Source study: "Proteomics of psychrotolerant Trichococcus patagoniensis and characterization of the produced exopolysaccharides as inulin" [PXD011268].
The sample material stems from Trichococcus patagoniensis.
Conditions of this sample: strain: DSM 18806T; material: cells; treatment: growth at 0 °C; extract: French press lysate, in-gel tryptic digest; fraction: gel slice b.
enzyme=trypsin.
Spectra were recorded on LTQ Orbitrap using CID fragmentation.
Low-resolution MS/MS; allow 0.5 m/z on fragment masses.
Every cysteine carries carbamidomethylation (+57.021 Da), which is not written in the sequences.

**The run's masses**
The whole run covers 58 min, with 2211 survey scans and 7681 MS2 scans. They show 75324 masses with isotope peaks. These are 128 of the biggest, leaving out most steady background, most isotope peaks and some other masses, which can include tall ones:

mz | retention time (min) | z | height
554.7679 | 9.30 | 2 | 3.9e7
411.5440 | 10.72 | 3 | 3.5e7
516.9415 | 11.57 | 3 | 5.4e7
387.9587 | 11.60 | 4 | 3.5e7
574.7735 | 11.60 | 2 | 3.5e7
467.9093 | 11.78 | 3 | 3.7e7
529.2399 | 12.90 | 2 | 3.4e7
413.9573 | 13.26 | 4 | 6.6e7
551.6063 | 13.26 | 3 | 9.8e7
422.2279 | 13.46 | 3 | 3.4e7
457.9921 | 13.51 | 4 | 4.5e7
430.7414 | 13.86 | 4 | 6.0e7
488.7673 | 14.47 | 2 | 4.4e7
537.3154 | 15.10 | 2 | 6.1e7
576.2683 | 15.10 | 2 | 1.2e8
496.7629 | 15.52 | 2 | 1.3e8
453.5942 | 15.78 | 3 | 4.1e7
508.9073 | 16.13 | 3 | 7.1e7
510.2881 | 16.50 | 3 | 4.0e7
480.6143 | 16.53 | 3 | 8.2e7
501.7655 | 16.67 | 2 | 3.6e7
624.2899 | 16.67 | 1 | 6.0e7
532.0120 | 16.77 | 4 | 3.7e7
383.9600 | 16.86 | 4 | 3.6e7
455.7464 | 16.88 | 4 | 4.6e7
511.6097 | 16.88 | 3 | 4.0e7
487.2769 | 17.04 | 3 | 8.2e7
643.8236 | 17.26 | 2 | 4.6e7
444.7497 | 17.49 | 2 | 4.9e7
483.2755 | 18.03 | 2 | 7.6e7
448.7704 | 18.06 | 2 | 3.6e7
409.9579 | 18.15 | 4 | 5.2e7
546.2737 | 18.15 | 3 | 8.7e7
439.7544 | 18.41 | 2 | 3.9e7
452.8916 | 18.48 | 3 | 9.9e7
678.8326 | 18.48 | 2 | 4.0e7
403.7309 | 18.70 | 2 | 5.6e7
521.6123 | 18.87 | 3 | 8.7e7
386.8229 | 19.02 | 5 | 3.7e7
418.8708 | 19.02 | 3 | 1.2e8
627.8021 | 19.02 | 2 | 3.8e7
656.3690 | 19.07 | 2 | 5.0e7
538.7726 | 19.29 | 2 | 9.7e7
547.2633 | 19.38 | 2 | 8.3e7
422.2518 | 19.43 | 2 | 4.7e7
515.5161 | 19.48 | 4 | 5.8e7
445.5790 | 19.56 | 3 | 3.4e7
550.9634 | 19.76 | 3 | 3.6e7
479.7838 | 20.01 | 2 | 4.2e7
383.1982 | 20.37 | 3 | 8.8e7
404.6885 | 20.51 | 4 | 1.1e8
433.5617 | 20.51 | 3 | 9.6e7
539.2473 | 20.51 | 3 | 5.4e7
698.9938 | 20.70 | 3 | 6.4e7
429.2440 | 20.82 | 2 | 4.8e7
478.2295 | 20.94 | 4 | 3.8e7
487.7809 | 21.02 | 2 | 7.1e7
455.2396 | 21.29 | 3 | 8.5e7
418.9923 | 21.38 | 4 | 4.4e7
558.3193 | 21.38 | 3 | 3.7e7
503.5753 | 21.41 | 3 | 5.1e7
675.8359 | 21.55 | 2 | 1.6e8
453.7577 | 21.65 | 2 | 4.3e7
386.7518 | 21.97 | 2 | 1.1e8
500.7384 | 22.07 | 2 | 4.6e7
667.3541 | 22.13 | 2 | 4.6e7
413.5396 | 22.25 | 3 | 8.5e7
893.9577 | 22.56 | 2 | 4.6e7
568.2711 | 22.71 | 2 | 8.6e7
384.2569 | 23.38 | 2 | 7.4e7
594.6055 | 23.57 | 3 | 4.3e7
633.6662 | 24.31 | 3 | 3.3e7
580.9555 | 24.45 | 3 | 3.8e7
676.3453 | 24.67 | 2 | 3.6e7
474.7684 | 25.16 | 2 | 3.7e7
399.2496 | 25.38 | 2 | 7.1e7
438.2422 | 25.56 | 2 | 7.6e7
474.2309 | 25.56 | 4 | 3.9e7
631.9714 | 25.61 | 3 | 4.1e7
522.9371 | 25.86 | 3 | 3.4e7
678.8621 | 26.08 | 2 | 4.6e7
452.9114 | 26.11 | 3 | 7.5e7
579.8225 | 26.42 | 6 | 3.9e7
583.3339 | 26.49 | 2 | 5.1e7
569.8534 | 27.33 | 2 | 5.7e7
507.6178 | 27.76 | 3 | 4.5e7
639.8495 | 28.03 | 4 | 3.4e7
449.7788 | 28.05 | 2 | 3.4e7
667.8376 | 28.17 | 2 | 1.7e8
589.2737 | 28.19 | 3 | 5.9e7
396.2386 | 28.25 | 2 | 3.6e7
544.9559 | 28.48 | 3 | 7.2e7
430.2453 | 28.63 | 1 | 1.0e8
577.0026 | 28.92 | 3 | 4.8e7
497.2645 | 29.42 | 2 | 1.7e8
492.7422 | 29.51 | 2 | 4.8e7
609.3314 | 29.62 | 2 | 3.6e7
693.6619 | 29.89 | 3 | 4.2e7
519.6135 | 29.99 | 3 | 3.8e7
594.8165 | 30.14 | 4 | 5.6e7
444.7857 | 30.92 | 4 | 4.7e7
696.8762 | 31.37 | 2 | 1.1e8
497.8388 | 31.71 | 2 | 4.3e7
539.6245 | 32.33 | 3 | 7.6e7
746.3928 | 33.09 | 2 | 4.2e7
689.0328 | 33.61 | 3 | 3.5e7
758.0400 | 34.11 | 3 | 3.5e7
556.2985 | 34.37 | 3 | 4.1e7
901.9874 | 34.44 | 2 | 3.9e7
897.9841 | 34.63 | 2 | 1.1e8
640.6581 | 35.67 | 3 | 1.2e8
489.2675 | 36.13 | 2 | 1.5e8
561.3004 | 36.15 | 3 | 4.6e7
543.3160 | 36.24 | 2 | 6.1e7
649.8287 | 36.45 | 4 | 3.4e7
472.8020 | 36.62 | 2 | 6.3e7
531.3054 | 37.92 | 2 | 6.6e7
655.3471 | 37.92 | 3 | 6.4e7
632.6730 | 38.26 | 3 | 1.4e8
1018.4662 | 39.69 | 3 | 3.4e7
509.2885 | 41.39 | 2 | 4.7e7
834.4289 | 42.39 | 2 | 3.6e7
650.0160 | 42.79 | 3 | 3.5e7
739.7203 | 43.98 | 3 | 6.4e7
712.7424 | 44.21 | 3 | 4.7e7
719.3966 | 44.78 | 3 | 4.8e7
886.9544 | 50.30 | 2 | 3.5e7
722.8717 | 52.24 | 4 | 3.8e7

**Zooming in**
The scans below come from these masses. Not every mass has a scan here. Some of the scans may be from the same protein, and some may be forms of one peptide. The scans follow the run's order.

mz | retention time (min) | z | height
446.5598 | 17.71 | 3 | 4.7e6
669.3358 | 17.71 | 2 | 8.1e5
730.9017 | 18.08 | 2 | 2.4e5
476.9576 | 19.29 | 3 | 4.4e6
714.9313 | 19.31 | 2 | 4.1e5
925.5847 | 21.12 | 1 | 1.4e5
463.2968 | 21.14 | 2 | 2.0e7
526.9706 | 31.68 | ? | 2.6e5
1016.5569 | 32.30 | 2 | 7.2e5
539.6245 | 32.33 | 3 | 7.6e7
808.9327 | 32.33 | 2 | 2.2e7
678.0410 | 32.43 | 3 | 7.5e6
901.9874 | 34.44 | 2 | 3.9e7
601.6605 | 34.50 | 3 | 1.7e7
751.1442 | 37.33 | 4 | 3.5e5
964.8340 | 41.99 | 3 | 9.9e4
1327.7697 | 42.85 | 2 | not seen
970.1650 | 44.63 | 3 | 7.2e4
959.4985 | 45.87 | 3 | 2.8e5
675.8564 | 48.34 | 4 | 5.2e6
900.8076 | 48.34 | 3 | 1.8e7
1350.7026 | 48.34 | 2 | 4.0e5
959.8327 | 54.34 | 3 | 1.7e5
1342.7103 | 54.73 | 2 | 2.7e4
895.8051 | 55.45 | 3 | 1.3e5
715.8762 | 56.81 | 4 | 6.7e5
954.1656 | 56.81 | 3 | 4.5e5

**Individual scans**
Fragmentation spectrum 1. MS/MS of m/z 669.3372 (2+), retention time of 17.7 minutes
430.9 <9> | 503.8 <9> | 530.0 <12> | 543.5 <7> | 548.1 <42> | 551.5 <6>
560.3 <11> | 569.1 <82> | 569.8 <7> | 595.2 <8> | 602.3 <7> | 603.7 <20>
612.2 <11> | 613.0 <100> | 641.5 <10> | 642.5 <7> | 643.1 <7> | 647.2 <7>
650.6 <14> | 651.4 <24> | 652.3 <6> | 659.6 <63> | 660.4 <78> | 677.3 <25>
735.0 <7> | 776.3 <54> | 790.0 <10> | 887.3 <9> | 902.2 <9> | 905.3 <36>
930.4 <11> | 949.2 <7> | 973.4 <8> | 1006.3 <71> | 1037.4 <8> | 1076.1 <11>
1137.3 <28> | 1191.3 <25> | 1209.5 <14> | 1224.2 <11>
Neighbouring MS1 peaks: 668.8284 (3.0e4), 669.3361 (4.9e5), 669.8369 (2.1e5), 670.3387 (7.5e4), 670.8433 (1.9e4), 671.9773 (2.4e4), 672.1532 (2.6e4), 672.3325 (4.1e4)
Best hit: ISMTEVEGTKDK [very strong]
Source protein: Pyruvate kinase (C8U37_10753, A0A2T5ILI6)
Labelled peaks: y11^2 = 613.0, y10^2 = 569.1, p-18^2 = 660.4, y9 = 1006.3, y7 = 776.3, y5 = 548.1, y8 = 905.3, y10 = 1137.3, y6 = 677.3, b11 = 1191.3, y11-18^2 = 603.7, b10 = 1076.1, y11 = 1224.2, b7 = 790.0, y8-18 = 887.3, y9^2 = 503.8, b6-18 = 643.1

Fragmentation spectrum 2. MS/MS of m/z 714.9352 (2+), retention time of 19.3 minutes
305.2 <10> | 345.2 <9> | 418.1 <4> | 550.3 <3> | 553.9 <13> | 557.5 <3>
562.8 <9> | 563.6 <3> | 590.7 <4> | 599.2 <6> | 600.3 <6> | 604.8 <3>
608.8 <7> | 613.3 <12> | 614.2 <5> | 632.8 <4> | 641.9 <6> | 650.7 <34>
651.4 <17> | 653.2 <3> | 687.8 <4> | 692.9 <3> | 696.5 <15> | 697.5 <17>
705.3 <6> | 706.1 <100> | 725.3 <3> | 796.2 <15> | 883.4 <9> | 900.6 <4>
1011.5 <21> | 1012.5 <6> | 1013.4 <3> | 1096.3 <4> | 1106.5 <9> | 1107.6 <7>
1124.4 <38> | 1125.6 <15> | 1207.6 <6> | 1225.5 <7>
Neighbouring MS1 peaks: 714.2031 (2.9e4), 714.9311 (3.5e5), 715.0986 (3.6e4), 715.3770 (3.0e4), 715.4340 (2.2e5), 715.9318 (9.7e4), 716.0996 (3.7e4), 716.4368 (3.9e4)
Best hit: IVNIREASKITGK [very strong]
Source protein: Pyruvate kinase (C8U37_10753, A0A2T5ILI6)
Labelled peaks: p-18^2 = 706.1, b10 = 1124.4, b9 = 1011.5, b7 = 796.2, b11^2 = 613.3, y3 = 305.2, b8 = 883.4, b10-18 = 1106.5, b10^2 = 562.8, b11 = 1225.5, y11^2 = 608.8, b9 13C = 1012.5, b11-18 = 1207.6, y4 = 418.1, b6 = 725.3

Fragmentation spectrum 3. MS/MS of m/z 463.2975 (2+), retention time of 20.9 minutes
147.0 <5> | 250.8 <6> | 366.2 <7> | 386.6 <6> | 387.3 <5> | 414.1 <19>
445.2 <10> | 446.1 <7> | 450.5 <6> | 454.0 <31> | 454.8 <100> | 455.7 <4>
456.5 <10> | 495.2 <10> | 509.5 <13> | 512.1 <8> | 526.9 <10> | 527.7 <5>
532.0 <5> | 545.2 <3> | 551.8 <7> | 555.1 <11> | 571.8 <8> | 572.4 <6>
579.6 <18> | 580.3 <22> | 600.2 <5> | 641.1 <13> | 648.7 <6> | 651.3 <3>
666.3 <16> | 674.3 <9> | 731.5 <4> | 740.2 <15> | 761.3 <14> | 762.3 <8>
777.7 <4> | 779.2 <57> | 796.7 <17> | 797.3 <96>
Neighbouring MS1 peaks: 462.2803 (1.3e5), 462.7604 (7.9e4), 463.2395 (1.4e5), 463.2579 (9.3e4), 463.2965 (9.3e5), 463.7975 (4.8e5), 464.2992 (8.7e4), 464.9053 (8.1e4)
Best hit: KGVNLPGIK [very strong]
Source protein: Pyruvate kinase (C8U37_10753, A0A2T5ILI6)
Labelled peaks: y8 = 797.3, b8 = 779.2, p-18^2 = 454.0, y4 = 414.1, b7 = 666.3, y7 = 740.2, b8-18 = 761.3, y6 = 641.1, b5-17 = 495.2, b5 = 512.1, y1 = 147.0

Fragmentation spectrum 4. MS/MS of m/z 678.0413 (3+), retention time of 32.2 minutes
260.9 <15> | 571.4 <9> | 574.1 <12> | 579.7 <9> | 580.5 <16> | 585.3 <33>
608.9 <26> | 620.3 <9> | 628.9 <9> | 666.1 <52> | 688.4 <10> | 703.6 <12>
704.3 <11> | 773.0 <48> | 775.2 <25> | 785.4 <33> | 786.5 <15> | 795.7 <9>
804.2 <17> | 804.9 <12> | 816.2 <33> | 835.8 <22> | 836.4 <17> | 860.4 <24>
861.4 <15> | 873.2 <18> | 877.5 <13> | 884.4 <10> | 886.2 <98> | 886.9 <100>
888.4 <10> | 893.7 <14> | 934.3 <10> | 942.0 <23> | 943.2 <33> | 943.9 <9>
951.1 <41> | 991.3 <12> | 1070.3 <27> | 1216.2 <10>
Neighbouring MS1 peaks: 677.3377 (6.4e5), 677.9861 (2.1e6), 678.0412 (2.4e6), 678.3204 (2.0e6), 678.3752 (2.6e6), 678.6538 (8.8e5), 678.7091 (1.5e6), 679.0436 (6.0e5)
Best hit: TKIVCTIGPASESVETLVK [very strong]
Source protein: Pyruvate kinase (C8U37_10753, A0A2T5ILI6)
Labelled peaks: b7 = 816.2, b18^2 = 943.2, y12^2 = 608.9, y7 = 775.2, b8 = 873.2, y16-18^2 = 836.4, y11^2 = 580.5, b17^2 = 893.7, y9 = 991.3, a5 = 574.1, y6 = 688.4, y12 = 1216.2, b18-18^2 = 934.3, b12-18^2 = 620.3, b12^2 = 628.9, y15^2 = 795.7

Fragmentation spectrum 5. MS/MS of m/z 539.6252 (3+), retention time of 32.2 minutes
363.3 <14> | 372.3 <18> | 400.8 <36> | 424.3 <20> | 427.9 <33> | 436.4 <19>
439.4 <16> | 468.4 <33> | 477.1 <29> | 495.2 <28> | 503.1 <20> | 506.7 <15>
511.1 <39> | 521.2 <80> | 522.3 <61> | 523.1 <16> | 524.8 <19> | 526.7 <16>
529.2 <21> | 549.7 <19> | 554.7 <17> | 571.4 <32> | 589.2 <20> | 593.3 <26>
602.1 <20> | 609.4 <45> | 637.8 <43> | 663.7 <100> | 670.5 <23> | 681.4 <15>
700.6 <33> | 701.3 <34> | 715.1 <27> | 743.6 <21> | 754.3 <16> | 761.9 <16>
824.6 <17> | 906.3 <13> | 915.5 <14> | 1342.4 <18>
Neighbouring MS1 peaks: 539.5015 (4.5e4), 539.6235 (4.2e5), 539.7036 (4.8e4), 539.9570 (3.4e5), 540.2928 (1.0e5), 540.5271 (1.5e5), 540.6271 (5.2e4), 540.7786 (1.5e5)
Best hit: MCAILLDTKGPEIR [very strong]
Source protein: Pyruvate kinase (C8U37_10753, A0A2T5ILI6)
Labelled peaks: y12^2 = 663.7, y7^2 = 400.8, y5 or y10^2 = 571.4, y13^2 = 743.6, b5 = 589.2, y6-18 = 681.4, b3 = 363.3, y8 = 915.5

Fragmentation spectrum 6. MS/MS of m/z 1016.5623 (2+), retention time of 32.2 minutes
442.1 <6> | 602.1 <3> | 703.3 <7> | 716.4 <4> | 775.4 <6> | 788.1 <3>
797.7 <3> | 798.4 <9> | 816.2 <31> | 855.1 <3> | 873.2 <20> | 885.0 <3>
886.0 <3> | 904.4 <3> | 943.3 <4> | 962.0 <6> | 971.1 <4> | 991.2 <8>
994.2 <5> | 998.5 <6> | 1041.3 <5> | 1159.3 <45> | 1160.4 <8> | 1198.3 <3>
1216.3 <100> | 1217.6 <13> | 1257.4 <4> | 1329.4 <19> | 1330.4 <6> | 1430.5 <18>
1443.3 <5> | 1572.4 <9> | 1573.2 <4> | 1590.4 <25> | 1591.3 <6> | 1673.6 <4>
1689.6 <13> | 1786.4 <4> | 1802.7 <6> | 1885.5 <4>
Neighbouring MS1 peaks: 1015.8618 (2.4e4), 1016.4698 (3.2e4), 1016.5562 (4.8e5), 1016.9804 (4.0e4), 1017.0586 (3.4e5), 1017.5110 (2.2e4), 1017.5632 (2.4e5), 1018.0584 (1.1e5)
The same neutral mass as scan 4, in a different charge state and at about the same time. Recurring here: that scan's b7, b8, b18^2, y9 and y12.
Best hit: TKIVCTIGPASESVETLVK [very strong]
Source protein: Pyruvate kinase (C8U37_10753, A0A2T5ILI6)
Labelled peaks: y12 = 1216.3, y11 = 1159.3, b7 = 816.2, y15 = 1590.4, b8 = 873.2, y13 = 1329.4, y14 = 1430.5, y16 = 1689.6, b15 = 1572.4, y9 = 991.2, y11 13C = 1160.4, b6 = 703.3, y13 13C = 1330.4, y15 13C = 1591.3, y17 = 1802.7, b10 = 1041.3, b12 = 1257.4, b15 13C = 1573.2, b18^2 = 943.3, b16 = 1673.6, a7 = 788.1, b8-18 = 855.1, y8 = 904.4, b5 = 602.1, y12-18 = 1198.3

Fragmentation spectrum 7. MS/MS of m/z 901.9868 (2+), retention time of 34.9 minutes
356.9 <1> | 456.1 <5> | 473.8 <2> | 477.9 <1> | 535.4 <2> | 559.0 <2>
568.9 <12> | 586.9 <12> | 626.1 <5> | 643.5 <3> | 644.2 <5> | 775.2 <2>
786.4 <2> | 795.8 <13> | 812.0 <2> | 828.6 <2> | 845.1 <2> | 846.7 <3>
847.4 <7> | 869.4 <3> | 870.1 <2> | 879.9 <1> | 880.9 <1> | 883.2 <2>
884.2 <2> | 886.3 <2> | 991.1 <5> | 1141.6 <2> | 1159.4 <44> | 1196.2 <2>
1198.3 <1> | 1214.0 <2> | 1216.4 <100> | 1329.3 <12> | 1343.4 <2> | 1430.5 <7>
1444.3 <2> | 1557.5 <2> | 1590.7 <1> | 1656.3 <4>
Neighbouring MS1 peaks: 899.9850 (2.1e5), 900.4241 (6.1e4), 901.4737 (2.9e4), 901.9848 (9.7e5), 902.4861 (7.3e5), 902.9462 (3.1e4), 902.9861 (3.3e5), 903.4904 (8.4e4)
Against scan 4, this peptide measures about 229.14 Da lighter. The peaks in common include that scan's y7, y9, y12 and y15^2. Shifted by that mass: that scan's b7 to 586.9 (b5 here), b8 to 644.2 (b6 here).
Best hit: IVCTIGPASESVETLVK [very strong]
Source protein: Pyruvate kinase (C8U37_10753, A0A2T5ILI6)
Labelled peaks: y12 = 1216.4, y11 = 1159.4, y15^2 = 795.8, b5-18 = 568.9, b5 = 586.9, y13 = 1329.3, y14 = 1430.5, b6-18 = 626.1, b6 = 644.2, b4-18 = 456.1, y9 = 991.1, b4 = 473.8, b13 = 1343.4, a5 = 559.0, b8 = 812.0, b15 = 1557.5, y7 = 775.2

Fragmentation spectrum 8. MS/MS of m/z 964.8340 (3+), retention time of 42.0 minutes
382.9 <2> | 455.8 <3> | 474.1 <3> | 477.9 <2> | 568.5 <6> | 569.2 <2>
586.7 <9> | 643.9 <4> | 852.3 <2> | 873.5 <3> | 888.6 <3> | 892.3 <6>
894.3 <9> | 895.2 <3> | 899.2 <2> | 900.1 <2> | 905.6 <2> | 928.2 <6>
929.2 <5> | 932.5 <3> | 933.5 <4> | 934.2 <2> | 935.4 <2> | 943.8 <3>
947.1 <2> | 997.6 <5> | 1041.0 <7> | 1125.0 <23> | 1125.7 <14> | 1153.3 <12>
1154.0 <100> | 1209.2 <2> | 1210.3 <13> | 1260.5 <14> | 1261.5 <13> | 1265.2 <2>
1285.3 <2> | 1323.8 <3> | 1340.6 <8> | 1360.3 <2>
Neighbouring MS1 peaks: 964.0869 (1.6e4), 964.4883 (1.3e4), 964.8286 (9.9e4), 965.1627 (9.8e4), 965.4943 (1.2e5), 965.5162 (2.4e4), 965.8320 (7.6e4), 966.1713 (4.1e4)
Best hit: IVCTIGPASESVETLVKLM[Dioxidation]NAGMNVAR [very weak] / IVCTIGPASESVETLVKLMNAGM[Dioxidation]NVAR [very weak]
The site of the modification is ambiguous.
Source protein: Pyruvate kinase (C8U37_10753, A0A2T5ILI6), if the peptide is right
Labelled peaks (best match): y22^2 = 1154.0, y21^2 = 1125.0, y24^2 = 1260.5, y23^2 = 1210.3, y25^3 = 894.3, y25^2 = 1340.6, y19^2 = 1041.0, y18^2 = 997.6, b4 = 474.1, b5-18 = 569.2

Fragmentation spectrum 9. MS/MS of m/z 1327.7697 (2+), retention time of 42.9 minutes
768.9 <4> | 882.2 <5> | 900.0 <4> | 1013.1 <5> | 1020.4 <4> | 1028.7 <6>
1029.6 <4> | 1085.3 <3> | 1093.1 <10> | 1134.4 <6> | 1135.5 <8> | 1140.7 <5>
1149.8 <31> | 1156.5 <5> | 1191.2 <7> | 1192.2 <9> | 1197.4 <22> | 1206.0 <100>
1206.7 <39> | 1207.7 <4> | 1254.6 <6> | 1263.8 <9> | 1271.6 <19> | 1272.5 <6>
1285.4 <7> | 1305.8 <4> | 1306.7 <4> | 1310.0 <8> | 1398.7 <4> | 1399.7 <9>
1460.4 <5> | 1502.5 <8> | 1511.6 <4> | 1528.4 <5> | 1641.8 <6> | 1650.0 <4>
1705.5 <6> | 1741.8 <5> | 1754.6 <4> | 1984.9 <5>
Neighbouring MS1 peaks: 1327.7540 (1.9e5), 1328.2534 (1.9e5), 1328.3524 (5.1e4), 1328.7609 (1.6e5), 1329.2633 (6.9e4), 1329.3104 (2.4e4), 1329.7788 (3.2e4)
Best hit: ASDVLAITEILEKHNATHIQIIPK [strong]
Source protein: Pyruvate kinase (C8U37_10753, A0A2T5ILI6)
Labelled peaks: b22^2 = 1206.0, b21^2 = 1149.8, y11 = 1271.6, b20^2 = 1093.1, y12 = 1399.7, y21^2 = 1191.2, y14 = 1641.8, y11 13C = 1272.5, y10 = 1134.4, y17 = 1984.9, b9-18 = 882.2, y9 = 1020.4

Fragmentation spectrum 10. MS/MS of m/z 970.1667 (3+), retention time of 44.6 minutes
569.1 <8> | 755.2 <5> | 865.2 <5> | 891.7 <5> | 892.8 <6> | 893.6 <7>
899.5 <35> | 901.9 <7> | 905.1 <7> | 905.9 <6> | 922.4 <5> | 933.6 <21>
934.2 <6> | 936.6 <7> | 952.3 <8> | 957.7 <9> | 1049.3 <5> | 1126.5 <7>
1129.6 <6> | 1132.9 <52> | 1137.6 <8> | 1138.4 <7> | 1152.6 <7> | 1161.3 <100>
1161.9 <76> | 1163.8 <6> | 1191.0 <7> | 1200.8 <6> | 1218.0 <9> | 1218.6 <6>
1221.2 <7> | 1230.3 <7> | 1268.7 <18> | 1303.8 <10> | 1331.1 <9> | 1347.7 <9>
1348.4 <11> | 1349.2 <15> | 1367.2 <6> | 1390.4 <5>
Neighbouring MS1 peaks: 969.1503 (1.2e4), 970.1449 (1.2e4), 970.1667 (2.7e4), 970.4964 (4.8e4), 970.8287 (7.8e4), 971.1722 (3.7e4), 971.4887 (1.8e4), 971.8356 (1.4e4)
Best hit: IVCTIGPASESVETLVKLM[Oxidation]NAGM[Dioxidation]NVAR [very weak]
Source protein: Pyruvate kinase (C8U37_10753, A0A2T5ILI6), if the peptide is right
Labelled peaks: y22^2 = 1161.3, y21^2 = 1132.9, b9 = 899.5, y24^2 = 1268.7, y25^2 = 1348.4, y23^2 = 1218.0, y22-18^2 = 1152.6, y19^2 = 1049.3

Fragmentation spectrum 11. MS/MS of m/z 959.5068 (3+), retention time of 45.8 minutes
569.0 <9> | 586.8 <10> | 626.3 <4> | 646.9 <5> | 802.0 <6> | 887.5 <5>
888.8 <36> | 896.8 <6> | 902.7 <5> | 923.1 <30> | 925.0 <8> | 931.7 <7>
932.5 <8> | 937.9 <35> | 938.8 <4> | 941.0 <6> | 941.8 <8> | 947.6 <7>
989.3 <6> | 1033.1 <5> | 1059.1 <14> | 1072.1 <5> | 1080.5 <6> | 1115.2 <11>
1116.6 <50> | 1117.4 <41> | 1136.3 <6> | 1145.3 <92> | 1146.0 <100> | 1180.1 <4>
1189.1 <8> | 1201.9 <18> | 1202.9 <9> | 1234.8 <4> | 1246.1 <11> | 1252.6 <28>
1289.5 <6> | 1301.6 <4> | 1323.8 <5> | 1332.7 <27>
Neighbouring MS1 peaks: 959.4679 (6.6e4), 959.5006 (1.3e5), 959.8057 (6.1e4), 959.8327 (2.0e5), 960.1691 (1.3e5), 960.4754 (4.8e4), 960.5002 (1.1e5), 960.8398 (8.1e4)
Best hit: IVCTIGPASESVETLVKLM[Oxidation]NAGMNVAR [weak] / IVCTIGPASESVETLVKLMNAGM[Oxidation]NVAR [very weak]
The site of the modification is ambiguous.
Source protein: Pyruvate kinase (C8U37_10753, A0A2T5ILI6)
Labelled peaks (best match): y22^2 = 1146.0, y21^2 = 1117.4, y25^3 = 888.8, y24^2 = 1252.6, y25^2 = 1332.7, y23^2 = 1201.9, y17^2 = 925.0, y19^2 = 1033.1, y25-18^2 = 1323.8, y12-18 = 1301.6, b6-18 = 626.3

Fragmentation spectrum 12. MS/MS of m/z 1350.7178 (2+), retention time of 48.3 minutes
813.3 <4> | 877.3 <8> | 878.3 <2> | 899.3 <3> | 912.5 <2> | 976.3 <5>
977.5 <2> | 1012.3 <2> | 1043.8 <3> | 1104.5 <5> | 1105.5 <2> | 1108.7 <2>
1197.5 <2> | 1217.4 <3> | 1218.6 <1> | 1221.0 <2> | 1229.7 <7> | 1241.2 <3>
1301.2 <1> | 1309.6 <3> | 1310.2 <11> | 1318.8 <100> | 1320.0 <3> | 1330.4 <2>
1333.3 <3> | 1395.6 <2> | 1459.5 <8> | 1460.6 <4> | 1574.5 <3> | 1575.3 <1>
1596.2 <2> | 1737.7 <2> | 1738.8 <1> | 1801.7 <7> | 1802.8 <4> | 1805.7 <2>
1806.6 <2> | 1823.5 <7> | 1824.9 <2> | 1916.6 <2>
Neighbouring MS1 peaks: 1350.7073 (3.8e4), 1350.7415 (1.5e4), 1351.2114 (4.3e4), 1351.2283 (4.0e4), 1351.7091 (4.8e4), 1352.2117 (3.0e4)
Best hit: IENQEGLDNIDEILKVSQGLM[Oxidation]VAR [strong]
Source protein: Pyruvate kinase (C8U37_10753, A0A2T5ILI6)
Labelled peaks: y13 = 1459.5, y8 = 877.3, y16 = 1801.7, b16 = 1823.5, y22^2 = 1229.7, y9 = 976.3, y10 = 1104.5, y13 13C = 1460.6, y16 13C = 1802.8, y19^2 = 1043.8, b11 = 1241.2, y11 = 1217.4, b8 = 899.3, y14 = 1574.5, b16-18 = 1805.7, y17 = 1916.6, y8 13C = 878.3, y10 13C = 1105.5, y11 13C = 1218.6, y14 13C = 1575.3

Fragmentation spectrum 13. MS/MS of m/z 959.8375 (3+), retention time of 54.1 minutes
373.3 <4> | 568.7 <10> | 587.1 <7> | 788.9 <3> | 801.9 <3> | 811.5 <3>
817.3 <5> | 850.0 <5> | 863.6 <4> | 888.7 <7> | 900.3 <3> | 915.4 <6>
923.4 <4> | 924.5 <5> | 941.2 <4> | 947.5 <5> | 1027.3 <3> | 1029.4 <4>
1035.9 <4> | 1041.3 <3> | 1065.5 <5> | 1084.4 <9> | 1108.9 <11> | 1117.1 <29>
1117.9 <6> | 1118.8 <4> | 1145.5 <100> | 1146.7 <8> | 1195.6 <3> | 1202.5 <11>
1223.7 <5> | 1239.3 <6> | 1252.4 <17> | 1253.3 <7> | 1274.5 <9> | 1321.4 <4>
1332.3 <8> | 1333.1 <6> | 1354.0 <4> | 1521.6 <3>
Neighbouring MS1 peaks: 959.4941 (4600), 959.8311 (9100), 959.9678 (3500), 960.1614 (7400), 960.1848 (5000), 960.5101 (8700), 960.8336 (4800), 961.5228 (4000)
Best hit: IVCTIGPASESVETLVKLM[Oxidation]NAGMNVAR with an M+1 precursor [very weak] / IVCTIGPASESVETLVKLMNAGM[Oxidation]NVAR with an M+1 precursor [very weak]
The site of the modification is ambiguous.
Source protein: Pyruvate kinase (C8U37_10753, A0A2T5ILI6), if the peptide is right
Labelled peaks (best match): y22^2 = 1145.5, y21^2 = 1117.1, y24^2 = 1252.4, y21-17^2 = 1108.9, y23^2 or y11-18 = 1202.5, b3 = 373.3, y23^3 = 801.9

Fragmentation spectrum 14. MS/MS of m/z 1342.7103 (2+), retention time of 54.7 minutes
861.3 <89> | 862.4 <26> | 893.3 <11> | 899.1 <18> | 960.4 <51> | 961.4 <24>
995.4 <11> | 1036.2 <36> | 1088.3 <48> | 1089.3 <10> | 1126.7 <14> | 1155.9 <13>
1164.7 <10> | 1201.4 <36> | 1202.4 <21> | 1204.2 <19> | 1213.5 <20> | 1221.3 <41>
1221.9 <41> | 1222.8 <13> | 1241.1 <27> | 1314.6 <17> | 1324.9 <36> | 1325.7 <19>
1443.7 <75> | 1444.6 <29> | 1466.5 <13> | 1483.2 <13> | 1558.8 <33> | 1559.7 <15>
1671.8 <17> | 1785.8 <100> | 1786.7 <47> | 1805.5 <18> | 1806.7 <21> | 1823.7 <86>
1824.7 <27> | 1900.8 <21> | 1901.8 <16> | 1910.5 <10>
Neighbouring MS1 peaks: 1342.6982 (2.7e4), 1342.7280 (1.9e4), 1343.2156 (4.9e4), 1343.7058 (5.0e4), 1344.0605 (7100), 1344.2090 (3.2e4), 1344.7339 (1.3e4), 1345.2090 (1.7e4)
Compared with scan 12, the neutral mass is about 16.01 Da lighter. Recurring here: scan 12's b8 and b16. Moved by the same mass: that scan's y8 to 861.3, y9 to 960.4, y10 to 1088.3, y11 to 1201.4, y13 to 1443.7.
Best hit: IENQEGLDNIDEILKVSQGLMVAR [very strong]
Source protein: Pyruvate kinase (C8U37_10753, A0A2T5ILI6)
Labelled peaks: y16 = 1785.8, y8 = 861.3, b16 = 1823.7, y13 = 1443.7, y9 = 960.4, y10 = 1088.3, y16 13C = 1786.7, y22^2 = 1221.3, y11 = 1201.4, y19^2 = 1036.2, y14 = 1558.8, y13 13C = 1444.6, b16 13C = 1824.7, y8 13C = 862.4, y9 13C = 961.4, y11 13C = 1202.4, y17 = 1900.8, a11 = 1213.5, b8 = 899.1, y15 = 1671.8, y12 = 1314.6, y17 13C = 1901.8, y14 13C = 1559.7, b13-17 = 1466.5, b9-18 = 995.4, y16^2 = 893.3, y21^2 = 1164.7, y10 13C = 1089.3

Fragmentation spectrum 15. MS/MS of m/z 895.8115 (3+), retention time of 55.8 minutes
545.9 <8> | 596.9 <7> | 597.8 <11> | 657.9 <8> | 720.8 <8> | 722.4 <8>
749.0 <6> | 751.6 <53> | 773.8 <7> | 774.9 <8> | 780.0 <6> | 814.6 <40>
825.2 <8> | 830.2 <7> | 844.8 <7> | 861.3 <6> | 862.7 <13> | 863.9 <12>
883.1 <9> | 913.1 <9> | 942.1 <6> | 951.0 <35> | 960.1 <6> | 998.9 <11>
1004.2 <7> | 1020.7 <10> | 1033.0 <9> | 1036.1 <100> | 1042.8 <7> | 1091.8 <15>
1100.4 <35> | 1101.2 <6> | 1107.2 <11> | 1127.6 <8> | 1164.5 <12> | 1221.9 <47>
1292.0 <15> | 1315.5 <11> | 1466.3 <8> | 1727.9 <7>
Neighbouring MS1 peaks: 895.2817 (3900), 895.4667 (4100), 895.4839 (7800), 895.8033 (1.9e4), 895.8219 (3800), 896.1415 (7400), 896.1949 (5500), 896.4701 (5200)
Best hit: IENQEGLDNIDEILKVSQGLMVAR with an M+1 precursor [weak] / IEN[Deamidated]QEGLDNIDEILKVSQGLMVAR [very weak] / IENQ[Deamidated]EGLDNIDEILKVSQGLMVAR [very weak]
Source protein: Pyruvate kinase (C8U37_10753, A0A2T5ILI6)
Labelled peaks (best match): y19^2 = 1036.1, y22^2 = 1221.9, y22^3 = 814.6, y17^2 = 951.0, y20^2 = 1100.4, y20-18^2 = 1091.8, b15^2 = 862.7, y21^2 = 1164.5, y18-18^2 or y18-17^2 = 998.9, y12^2 = 657.9, y13^2 = 722.4, y17-18^2 = 942.1, y8 = 861.3, y14^2 = 780.0

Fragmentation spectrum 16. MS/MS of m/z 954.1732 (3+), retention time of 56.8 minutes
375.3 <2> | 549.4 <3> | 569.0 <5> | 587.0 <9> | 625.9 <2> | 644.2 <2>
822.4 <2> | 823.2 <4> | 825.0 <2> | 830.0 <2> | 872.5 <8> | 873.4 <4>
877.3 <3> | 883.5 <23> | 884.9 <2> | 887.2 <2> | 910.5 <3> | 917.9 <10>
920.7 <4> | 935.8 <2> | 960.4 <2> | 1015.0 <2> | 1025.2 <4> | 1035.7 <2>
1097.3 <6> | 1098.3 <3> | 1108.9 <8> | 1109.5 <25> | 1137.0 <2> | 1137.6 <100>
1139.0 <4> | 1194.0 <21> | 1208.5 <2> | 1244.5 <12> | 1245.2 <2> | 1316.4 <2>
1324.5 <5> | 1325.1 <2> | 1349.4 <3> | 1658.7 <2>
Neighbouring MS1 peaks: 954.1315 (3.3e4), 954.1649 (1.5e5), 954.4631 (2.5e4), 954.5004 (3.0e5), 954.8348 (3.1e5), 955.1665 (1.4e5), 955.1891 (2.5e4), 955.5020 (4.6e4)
Best hit: IVCTIGPASESVETLVKLMNAGMNVAR [strong]
Source protein: Pyruvate kinase (C8U37_10753, A0A2T5ILI6)
Labelled peaks: y22^2 = 1137.6, y21^2 = 1109.5, y25^3 = 883.5, y23^2 = 1194.0, y24^2 = 1244.5, b5 = 587.0, y25^2 = 1324.5, y19^2 = 1025.2

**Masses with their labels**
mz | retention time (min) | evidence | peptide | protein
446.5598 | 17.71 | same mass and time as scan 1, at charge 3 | ISMTEVEGTKDK | Pyruvate kinase (A0A2T5ILI6)
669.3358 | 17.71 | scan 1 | ISMTEVEGTKDK | Pyruvate kinase (A0A2T5ILI6)
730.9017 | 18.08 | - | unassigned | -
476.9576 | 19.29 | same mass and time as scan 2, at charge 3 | IVNIREASKITGK | Pyruvate kinase (A0A2T5ILI6)
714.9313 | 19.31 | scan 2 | IVNIREASKITGK | Pyruvate kinase (A0A2T5ILI6)
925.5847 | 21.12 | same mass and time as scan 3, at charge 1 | KGVNLPGIK | Pyruvate kinase (A0A2T5ILI6)
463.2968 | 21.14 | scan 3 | KGVNLPGIK | Pyruvate kinase (A0A2T5ILI6)
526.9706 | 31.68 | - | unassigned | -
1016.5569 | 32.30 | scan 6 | TKIVCTIGPASESVETLVK | Pyruvate kinase (A0A2T5ILI6)
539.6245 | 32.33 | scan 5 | MCAILLDTKGPEIR | Pyruvate kinase (A0A2T5ILI6)
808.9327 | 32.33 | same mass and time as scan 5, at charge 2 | MCAILLDTKGPEIR | Pyruvate kinase (A0A2T5ILI6)
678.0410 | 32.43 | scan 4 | TKIVCTIGPASESVETLVK | Pyruvate kinase (A0A2T5ILI6)
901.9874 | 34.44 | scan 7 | IVCTIGPASESVETLVK | Pyruvate kinase (A0A2T5ILI6)
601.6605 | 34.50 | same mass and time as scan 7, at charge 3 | IVCTIGPASESVETLVK | Pyruvate kinase (A0A2T5ILI6)
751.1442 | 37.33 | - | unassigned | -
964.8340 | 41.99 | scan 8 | IVCTIGPASESVETLVKLM[Dioxidation]NAGMNVAR (only a guess) | Pyruvate kinase (A0A2T5ILI6), if the peptide is right
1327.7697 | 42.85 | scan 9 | ASDVLAITEILEKHNATHIQIIPK | Pyruvate kinase (A0A2T5ILI6)
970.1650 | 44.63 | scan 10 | IVCTIGPASESVETLVKLM[Oxidation]NAGM[Dioxidation]NVAR (only a guess) | Pyruvate kinase (A0A2T5ILI6), if the peptide is right
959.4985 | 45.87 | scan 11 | IVCTIGPASESVETLVKLM[Oxidation]NAGMNVAR (site uncertain) | Pyruvate kinase (A0A2T5ILI6)
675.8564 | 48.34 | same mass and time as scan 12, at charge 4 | IENQEGLDNIDEILKVSQGLM[Oxidation]VAR | Pyruvate kinase (A0A2T5ILI6)
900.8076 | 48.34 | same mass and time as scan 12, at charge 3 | IENQEGLDNIDEILKVSQGLM[Oxidation]VAR | Pyruvate kinase (A0A2T5ILI6)
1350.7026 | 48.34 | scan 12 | IENQEGLDNIDEILKVSQGLM[Oxidation]VAR | Pyruvate kinase (A0A2T5ILI6)
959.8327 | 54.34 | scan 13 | IVCTIGPASESVETLVKLM[Oxidation]NAGMNVAR with an M+1 precursor (only a guess) | Pyruvate kinase (A0A2T5ILI6), if the peptide is right
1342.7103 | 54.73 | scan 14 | IENQEGLDNIDEILKVSQGLMVAR | Pyruvate kinase (A0A2T5ILI6)
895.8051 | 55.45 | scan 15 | IENQEGLDNIDEILKVSQGLMVAR with an M+1 precursor (modification uncertain) | Pyruvate kinase (A0A2T5ILI6)
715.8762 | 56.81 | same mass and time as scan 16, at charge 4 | IVCTIGPASESVETLVKLMNAGMNVAR | Pyruvate kinase (A0A2T5ILI6)
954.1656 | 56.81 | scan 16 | IVCTIGPASESVETLVKLMNAGMNVAR | Pyruvate kinase (A0A2T5ILI6)

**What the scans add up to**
- Scans 1, 2, 3, 4, 5, 6, 7, 9, 11, 12, 14, 15 and 16: 9 peptides of Pyruvate kinase (C8U37_10753, A0A2T5ILI6). These scans cover residues 4-32, 47-73, 92-103, 156-164 and 197-244 of its 585 residues. Scans 8, 10 and 13 may belong here too.